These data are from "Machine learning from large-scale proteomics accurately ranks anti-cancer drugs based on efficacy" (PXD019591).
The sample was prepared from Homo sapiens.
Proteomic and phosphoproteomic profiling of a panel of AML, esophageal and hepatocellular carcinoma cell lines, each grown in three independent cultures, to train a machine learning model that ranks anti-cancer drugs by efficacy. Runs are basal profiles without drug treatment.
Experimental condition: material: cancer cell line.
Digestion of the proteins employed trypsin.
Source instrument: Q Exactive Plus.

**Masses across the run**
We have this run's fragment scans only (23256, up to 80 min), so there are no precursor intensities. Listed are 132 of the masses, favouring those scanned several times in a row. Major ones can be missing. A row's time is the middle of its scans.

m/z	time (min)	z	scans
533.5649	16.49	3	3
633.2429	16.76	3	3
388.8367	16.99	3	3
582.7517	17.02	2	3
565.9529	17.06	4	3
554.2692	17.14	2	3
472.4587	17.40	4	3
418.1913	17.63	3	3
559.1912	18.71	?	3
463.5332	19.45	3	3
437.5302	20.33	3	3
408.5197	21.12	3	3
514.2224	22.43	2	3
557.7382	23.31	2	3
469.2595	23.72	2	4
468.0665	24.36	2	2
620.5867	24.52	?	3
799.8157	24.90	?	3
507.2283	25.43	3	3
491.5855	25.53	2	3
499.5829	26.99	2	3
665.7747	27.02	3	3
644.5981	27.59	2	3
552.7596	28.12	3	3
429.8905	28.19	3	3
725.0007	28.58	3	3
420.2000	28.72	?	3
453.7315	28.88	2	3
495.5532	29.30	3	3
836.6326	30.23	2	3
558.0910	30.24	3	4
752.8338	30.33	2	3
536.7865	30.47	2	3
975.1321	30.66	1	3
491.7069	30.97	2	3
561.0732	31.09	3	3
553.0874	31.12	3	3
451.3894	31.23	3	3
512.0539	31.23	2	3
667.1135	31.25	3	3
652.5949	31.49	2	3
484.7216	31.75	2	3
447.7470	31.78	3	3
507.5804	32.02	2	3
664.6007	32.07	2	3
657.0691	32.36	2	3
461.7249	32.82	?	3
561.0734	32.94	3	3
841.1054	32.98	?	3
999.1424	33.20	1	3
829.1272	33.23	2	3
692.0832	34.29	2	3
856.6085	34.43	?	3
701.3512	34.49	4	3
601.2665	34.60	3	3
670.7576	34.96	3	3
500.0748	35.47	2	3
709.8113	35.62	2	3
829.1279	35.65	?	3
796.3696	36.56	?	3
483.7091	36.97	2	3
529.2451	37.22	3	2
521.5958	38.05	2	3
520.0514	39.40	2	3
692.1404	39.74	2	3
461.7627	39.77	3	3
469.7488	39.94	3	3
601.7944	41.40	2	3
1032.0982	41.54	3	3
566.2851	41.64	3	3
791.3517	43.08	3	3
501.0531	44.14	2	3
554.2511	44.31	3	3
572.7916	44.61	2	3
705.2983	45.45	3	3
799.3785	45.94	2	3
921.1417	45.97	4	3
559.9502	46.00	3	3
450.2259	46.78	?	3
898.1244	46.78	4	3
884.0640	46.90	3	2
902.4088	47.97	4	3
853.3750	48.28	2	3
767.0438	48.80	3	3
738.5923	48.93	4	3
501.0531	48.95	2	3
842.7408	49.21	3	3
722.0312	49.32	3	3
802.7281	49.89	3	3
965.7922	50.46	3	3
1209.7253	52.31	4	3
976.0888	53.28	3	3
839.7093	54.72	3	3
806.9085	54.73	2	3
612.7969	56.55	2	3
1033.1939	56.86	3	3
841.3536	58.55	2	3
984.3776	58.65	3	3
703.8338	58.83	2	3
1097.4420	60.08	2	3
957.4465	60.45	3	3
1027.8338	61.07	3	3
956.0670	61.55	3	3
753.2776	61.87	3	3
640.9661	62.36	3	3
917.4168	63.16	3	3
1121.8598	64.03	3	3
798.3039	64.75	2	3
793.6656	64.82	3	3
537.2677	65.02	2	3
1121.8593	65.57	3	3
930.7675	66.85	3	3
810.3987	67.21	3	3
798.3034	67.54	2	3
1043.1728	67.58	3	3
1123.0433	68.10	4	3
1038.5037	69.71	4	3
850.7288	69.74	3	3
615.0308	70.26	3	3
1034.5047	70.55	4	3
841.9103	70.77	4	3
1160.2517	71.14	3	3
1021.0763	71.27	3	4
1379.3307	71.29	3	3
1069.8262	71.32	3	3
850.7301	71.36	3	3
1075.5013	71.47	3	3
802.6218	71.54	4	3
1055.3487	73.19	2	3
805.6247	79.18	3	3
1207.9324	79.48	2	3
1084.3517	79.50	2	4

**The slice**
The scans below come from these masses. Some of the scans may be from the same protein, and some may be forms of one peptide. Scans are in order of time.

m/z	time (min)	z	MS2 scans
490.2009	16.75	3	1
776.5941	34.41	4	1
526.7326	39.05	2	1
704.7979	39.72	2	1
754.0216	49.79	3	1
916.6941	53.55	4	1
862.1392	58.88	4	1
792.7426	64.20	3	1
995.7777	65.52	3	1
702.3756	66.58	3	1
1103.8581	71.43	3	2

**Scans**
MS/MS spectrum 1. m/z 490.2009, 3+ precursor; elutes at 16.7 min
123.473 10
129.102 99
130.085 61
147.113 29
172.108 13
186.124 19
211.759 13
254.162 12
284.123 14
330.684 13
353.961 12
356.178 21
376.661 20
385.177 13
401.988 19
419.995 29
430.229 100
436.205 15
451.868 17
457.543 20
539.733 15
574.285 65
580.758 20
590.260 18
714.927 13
Candidates, best first:
  KGS[Phospho]M[Oxidation]SNGHGSPGEK [tentative]
  KGSM[Oxidation]S[Phospho]NGHGSPGEK [speculative]
These differ only in where the modification sits.
Fragment assignments (best match): y1-H2O = 129.10, y1-NH3 = 130.09, y1 = 147.11, b2 = 186.12, internal-PGE = 284.12, y7++ = 356.18, y4 = 430.23, parent-H3PO4+++ = 457.54, y6 = 574.29

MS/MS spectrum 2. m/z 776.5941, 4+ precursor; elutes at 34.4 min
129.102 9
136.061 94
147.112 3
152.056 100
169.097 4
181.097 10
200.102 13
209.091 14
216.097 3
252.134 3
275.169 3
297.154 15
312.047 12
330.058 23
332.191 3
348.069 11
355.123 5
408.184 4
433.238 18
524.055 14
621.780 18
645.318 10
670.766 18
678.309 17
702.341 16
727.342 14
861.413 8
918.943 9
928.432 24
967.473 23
Candidates, best first:
  EPAQGDLGC[Carbamidomethyl]GSPPHRPPAPSS[Phospho]PEGPDTGQK [fair]
  EPAQGDLGC[Carbamidomethyl]GSPPHRPPAPS[Phospho]SPEGPDTGQK [speculative]
These differ only in where the modification sits.
Fragment assignments (best match): y1-H2O = 129.10, y1 = 147.11, b2-H2O = 209.09, y2 = 275.17, internal-PAQ = 297.15, y3 = 332.19, b4-H2O = 408.18, y4 = 433.24, y6 = 645.32, y7 = 702.34, y18-H3PO4++ = 918.94, y9 = 928.43, y19-H3PO4++ = 967.47

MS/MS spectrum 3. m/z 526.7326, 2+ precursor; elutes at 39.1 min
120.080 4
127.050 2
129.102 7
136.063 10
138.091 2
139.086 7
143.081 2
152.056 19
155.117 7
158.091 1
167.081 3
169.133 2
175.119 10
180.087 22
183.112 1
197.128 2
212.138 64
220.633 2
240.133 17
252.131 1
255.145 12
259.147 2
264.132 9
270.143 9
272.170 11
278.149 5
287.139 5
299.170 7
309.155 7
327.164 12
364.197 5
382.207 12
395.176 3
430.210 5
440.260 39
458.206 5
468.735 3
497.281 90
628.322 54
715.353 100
Candidates, best first:
  GS[Phospho]LSMGPAPR [firm]
Fragment assignments: b2-H3PO4 = 127.05, y1-NH3 = 158.09, y1 = 175.12, b3-H3PO4 = 240.13, y2-NH3 = 255.15, y2 = 272.17, b4-H3PO4 = 327.16, y4 = 440.26, b5-H3PO4 = 458.21, y5 = 497.28, y6 = 628.32, y7 = 715.35

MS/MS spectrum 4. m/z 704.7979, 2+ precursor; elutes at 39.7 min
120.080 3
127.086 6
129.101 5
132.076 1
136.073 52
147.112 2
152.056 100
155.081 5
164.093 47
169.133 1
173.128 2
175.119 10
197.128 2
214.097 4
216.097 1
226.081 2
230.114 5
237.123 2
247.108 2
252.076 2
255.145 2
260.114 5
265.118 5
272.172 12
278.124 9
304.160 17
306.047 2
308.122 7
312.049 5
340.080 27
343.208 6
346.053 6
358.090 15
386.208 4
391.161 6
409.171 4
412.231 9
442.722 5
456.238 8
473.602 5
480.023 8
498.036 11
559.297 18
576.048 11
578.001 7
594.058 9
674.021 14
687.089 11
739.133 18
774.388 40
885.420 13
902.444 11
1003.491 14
Candidates, best first:
  SGYTQSQFS[Phospho]APR [firm]
Fragment assignments: immonium F = 120.08, immonium Y = 136.07, y1 = 175.12, y2-NH3 = 255.15, y2 = 272.17, b3 = 308.12, y3 = 343.21, b4-H2O = 391.16, b4 = 409.17, y4-H3PO4 = 412.23, y5-H3PO4 = 559.30, y7-H3PO4 = 774.39, y8-H3PO4 = 902.44, y9-H3PO4 = 1003.49

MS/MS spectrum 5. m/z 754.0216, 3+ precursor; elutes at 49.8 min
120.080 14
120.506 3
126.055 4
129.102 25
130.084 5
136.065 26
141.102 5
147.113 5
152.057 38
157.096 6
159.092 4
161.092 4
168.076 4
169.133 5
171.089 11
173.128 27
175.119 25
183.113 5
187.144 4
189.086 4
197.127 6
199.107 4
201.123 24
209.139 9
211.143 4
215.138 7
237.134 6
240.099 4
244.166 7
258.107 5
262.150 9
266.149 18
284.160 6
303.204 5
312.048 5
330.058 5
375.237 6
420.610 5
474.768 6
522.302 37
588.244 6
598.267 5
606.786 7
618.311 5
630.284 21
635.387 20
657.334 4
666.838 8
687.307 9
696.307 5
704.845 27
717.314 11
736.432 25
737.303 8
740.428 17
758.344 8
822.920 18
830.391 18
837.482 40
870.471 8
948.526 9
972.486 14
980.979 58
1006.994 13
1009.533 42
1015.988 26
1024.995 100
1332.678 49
Candidates, best first:
  ISTSESRS[Phospho]PPEGDTTLFLSR [fair]
  ISTSES[Phospho]RSPPEGDTTLFLSR [speculative]
These differ only in where the modification sits.
Fragment assignments (best match): immonium F = 120.08, internal-ST-CO = 161.09, a2 = 173.13, y1 = 175.12, b2-H2O = 183.11, internal-TL-CO = 187.14, internal-ST = 189.09, internal-TL-H2O = 197.13, b2 = 201.12, internal-TL = 215.14, y2 = 262.15, b3-H2O = 284.16, y3 = 375.24, y4 = 522.30, y11++ = 618.31, y5 = 635.39, y12++ = 666.84, y6 = 736.43, y15-H3PO4++ = 822.92, b8-H3PO4 = 830.39, y7 = 837.48, y9 = 1009.53, y19-H3PO4++ = 1025.00, y12 = 1332.68

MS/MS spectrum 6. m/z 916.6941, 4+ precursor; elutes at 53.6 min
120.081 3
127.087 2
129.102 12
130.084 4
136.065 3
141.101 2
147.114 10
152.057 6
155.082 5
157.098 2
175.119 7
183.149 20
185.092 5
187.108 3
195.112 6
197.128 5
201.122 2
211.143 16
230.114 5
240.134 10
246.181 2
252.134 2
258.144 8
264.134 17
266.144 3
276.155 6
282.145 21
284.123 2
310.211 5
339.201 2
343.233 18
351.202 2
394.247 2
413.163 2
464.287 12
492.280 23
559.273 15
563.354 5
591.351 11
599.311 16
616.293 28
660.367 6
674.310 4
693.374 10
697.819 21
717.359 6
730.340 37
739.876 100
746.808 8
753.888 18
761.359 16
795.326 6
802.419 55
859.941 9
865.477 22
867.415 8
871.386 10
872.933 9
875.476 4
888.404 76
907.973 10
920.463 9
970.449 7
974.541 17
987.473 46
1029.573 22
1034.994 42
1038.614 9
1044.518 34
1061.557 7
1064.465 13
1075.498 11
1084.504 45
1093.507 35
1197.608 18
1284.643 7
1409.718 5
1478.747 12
Candidates, best first:
  EKSQDGGELTS[Phospho]PALGLASHQVPPSPLVSANGPGEEK [tentative]
  EKS[Phospho]QDGGELTSPALGLASHQVPPSPLVSANGPGEEK [speculative]
  EKSQDGGELT[Phospho]SPALGLASHQVPPSPLVSANGPGEEK [speculative]
These differ only in where the modification sits.
Fragment assignments (best match): internal-GP-CO = 127.09, y1-H2O = 129.10, y1-NH3 = 130.08, y1 = 147.11, internal-GP = 155.08, internal-PS-CO = 157.10, internal-PL-CO = 183.15, internal-PS = 185.09, internal-VS = 187.11, internal-PP = 195.11, internal-VP = 197.13, internal-PL = 211.14, b2-H2O = 240.13, b2 = 258.14, internal-PPS-H2O = 264.13, y2 = 276.16, internal-PPS = 282.15, internal-PGE = 284.12, internal-PLV = 310.21, internal-PALG = 339.20, internal-PGEE = 413.16, internal-PPSPL = 492.28, y5 = 559.27, internal-PPSPLV = 591.35, y12++ = 599.31, y6 = 616.29, y7 = 730.34, y15++ = 739.88, y9-NH3 = 871.39, y9 = 888.40, y10-NH3 = 970.45, y10 = 987.47, b21-H3PO4++ = 1044.52, b21-H2O++ = 1084.50, b21++ = 1093.51, y12 = 1197.61, y13 = 1284.64, y15 = 1478.75

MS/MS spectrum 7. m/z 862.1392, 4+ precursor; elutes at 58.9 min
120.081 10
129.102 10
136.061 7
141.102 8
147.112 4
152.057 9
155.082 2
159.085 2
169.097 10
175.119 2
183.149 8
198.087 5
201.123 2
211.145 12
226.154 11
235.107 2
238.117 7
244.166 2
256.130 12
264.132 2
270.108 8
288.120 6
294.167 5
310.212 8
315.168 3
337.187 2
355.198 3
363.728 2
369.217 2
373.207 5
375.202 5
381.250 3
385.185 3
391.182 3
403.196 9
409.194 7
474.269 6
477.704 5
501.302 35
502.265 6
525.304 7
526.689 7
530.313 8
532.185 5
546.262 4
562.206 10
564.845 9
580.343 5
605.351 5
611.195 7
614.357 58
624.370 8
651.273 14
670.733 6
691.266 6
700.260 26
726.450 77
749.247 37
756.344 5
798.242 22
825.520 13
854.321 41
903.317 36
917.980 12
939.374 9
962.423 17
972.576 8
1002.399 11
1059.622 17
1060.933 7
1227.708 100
Candidates, best first:
  RHDS[Phospho]SGS[Phospho]GHS[Phospho]AFEPLVASGVPASFVPKPGSLK [speculative]
  RHDS[Phospho]S[Phospho]GSGHS[Phospho]AFEPLVASGVPASFVPKPGSLK [speculative]
  RHDSS[Phospho]GS[Phospho]GHS[Phospho]AFEPLVASGVPASFVPKPGSLK [speculative]
  RHDS[Phospho]S[Phospho]GS[Phospho]GHSAFEPLVASGVPASFVPKPGSLK [speculative]
These differ only in where the modification sits.
Fragment assignments (best match): immonium F = 120.08, y1-H2O = 129.10, internal-PA-CO = 141.10, y1 = 147.11, internal-PG = 155.08, internal-PA = 169.10, internal-PL-CO = 183.15, internal-SL = 201.12, internal-PL = 211.15, internal-PK = 226.15, internal-SF = 235.11, internal-PAS-H2O = 238.12, internal-PAS = 256.13, b2 = 294.17, internal-PLV = 310.21, internal-VASG = 315.17, internal-VPAS = 355.20, y7++ = 363.73, internal-PLVA = 381.25, b3-H2O = 391.18, internal-PASF = 403.20, b3 = 409.19, y5 = 501.30, internal-PASFV = 502.27, internal-PLVASG = 525.30, y10++ = 530.31, b14+++ = 564.85, internal-PKPGSL = 580.34, y12-H2O++ = 605.35, b11-H3PO4++ = 611.20, y12++ = 614.36, y7 = 726.45, b13-H3PO4++ = 749.25, b13++ = 798.24, y8 = 825.52, b15-H3PO4++ = 854.32, b17-H3PO4++ = 939.37, y10 = 1059.62, b20-H3PO4++ = 1060.93, y12 = 1227.71

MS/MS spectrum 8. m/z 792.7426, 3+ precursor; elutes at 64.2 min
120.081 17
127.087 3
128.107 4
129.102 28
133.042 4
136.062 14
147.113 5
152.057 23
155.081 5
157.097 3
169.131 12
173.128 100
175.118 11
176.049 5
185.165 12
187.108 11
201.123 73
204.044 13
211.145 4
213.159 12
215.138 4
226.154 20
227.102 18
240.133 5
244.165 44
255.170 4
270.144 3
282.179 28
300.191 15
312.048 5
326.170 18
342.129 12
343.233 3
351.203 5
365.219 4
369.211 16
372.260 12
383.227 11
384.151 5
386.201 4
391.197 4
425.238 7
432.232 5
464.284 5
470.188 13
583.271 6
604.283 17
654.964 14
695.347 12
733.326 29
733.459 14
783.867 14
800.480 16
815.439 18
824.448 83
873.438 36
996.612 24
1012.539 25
Candidates, best first:
  SIVSLMPEDQIS[Phospho]PVSEVLKPK [good]
Fragment assignments: y1-H2O = 129.10, y1 = 147.11, a2 = 173.13, internal-IV-CO = 185.17, internal-VS = 187.11, b2 = 201.12, internal-IV = 213.16, y2-H2O = 226.15, internal-PE = 227.10, y2 = 244.17, b3-H2O = 282.18, b3 = 300.19, internal-PED = 342.13, b4-H2O = 369.21, y3 = 372.26, internal-PEDQ = 470.19, internal-PEDQI = 583.27, y7 = 800.48, y15-H3PO4++ = 824.45, y15++ = 873.44, y9 = 996.61

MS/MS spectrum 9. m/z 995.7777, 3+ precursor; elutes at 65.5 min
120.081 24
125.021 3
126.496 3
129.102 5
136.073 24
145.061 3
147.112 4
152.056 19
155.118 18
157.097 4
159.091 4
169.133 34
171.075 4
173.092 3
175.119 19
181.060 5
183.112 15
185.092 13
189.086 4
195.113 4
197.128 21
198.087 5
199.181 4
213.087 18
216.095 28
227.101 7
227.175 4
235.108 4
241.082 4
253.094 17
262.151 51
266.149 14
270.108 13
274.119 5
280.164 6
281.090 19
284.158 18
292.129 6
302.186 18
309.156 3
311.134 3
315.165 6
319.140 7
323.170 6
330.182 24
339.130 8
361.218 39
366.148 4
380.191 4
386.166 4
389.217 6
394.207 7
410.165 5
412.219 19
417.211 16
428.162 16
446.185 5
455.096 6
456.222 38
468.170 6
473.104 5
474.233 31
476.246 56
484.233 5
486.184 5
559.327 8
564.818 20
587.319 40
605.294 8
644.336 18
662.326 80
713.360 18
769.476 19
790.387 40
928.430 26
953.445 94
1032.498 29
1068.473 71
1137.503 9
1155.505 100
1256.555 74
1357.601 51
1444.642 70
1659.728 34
Candidates, best first:
  S[Phospho]IFSGIGSTAEPVSQSTTSDYQWDVSR [firm]
Fragment assignments: immonium F = 120.08, internal-SG = 145.06, immonium W = 159.09, internal-PV-CO = 169.13, internal-ST-H2O = 171.08, internal-TA = 173.09, y1 = 175.12, b2-H3PO4 = 183.11, internal-ST = 189.09, internal-PV = 197.13, internal-EP = 227.10, internal-FS = 235.11, a2 = 253.09, y2 = 262.15, internal-PVS-H2O = 266.15, b2 = 281.09, internal-PVS = 284.16, internal-YQ = 292.13, internal-VSQ = 315.17, b3-H3PO4 = 330.18, y3 = 361.22, internal-PVSQ = 412.22, b4-H3PO4 = 417.21, b3 = 428.16, b5-H3PO4 = 474.23, y4 = 476.25, b6-H3PO4 = 587.32, b7-H3PO4 = 644.34, y5 = 662.33, y6 = 790.39, y16++ = 928.43, y7 = 953.45, b11-H3PO4 = 1032.50, y8 = 1068.47, y9-H2O = 1137.50, y9 = 1155.51, y10 = 1256.56, y11 = 1357.60, y12 = 1444.64, y14 = 1659.73

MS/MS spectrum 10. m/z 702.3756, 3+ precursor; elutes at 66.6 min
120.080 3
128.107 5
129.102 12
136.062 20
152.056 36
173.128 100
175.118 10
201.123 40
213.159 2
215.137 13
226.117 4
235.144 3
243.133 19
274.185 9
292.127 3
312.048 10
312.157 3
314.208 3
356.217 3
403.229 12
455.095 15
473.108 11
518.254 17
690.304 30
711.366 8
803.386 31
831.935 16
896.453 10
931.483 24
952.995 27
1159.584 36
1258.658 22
Candidates, best first:
  TVLELQYVLDKLGDDEVR [firm]
Fragment assignments: a2 = 173.13, y1 = 175.12, b2 = 201.12, internal-VL = 213.16, internal-LE-CO = 215.14, internal-LE = 243.13, y2 = 274.19, internal-QY = 292.13, b3 = 314.21, internal-LEL = 356.22, y3 = 403.23, y4 = 518.25, y6 = 690.30, y12++ = 711.37, y7 = 803.39, y14++ = 831.94, y15++ = 896.45, y8 = 931.48, y16++ = 953.00, y10 = 1159.58, y11 = 1258.66

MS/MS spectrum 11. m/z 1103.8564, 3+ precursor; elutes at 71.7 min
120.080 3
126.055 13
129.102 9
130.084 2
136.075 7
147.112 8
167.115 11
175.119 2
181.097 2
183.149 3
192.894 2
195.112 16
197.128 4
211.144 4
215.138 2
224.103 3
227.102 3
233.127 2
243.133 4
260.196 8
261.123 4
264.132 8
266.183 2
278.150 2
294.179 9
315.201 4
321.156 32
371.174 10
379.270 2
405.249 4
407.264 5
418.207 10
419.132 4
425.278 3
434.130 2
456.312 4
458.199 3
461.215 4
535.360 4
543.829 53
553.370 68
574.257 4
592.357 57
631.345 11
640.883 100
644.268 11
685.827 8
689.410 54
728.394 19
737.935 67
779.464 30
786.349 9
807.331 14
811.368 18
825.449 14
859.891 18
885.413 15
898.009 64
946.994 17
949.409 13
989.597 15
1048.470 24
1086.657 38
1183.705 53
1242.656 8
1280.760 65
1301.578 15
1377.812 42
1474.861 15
Candidates, best first:
  YPLC[Carbamidomethyl]SADAAVSTT[Phospho]PPGS[Phospho]PPPPPPLPEPPVLK [tentative]
  YPLC[Carbamidomethyl]SADAAVS[Phospho]TTPPGS[Phospho]PPPPPPLPEPPVLK [speculative]
  YPLC[Carbamidomethyl]SADAAVST[Phospho]TPPGS[Phospho]PPPPPPLPEPPVLK [speculative]
These differ only in where the modification sits.
Fragment assignments (best match): y1-H2O = 129.10, y1-NH3 = 130.08, immonium Y = 136.08, y1 = 147.11, internal-PL-CO = 183.15, internal-PP = 195.11, internal-PV = 197.13, internal-PL = 211.14, internal-PE = 227.10, a2 = 233.13, y2 = 260.20, b2 = 261.12, internal-PPV = 294.18, internal-PLC[Carbamidomethyl] = 371.17, internal-PPPL = 405.25, internal-PPVL = 407.26, internal-PPGS[Phospho] = 419.13, internal-C[Carbamidomethyl]SAD = 434.13, y4 = 456.31, y10++ = 543.83, y5 = 553.37, y11++ = 592.36, internal-PPPLPE = 631.35, y12++ = 640.88, internal-PLC[Carbamidomethyl]SAD = 644.27, y13++ = 689.41, y14++ = 737.94, y7 = 779.46, b7 = 807.33, y18-H3PO4++ = 898.01, y18++ = 946.99, b9 = 949.41, y9 = 989.60, b10 = 1048.47, y10 = 1086.66, y11 = 1183.71, y12 = 1280.76, y13 = 1377.81, y14 = 1474.86

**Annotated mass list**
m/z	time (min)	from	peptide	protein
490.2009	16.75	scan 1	KGS[Phospho]M[Oxidation]SNGHGSPGEK (site uncertain)	NAB2
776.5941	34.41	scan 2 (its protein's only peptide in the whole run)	EPAQGDLGC[Carbamidomethyl]GSPPHRPPAPSS[Phospho]PEGPDTGQK (site uncertain)	OXR1 (rests on one peptide)
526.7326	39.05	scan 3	GS[Phospho]LSMGPAPR	RASAL3
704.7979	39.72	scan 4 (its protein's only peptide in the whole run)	SGYTQSQFS[Phospho]APR	CAPRIN1 (rests on one peptide)
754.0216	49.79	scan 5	ISTSESRS[Phospho]PPEGDTTLFLSR (site uncertain)	DIDO1
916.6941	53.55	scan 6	EKSQDGGELTS[Phospho]PALGLASHQVPPSPLVSANGPGEEK (site uncertain)	HOMER3
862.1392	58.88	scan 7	RHDS[Phospho]SGS[Phospho]GHS[Phospho]AFEPLVASGVPASFVPKPGSLK (site uncertain)	POM121C
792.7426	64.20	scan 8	SIVSLMPEDQIS[Phospho]PVSEVLKPK	PRR14L
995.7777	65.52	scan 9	S[Phospho]IFSGIGSTAEPVSQSTTSDYQWDVSR	MTDH
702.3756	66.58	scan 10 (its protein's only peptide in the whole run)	TVLELQYVLDKLGDDEVR	CAPRIN1 (rests on one peptide)
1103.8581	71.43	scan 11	YPLC[Carbamidomethyl]SADAAVSTT[Phospho]PPGS[Phospho]PPPPPPLPEPPVLK (site uncertain)	DIDO1

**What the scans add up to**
- Scans 4 and 10: 2 peptides of Caprin-1 (CAPRIN1, Q14444). These scans cover residues 148-165 and 649-660 of its 709 residues.
- Scans 5 and 11: 2 peptides of Death-inducer obliterator 1 (DIDO1, Q9BTC0). These scans cover residues 1033-1052 and 1244-1274 of its 2240 residues.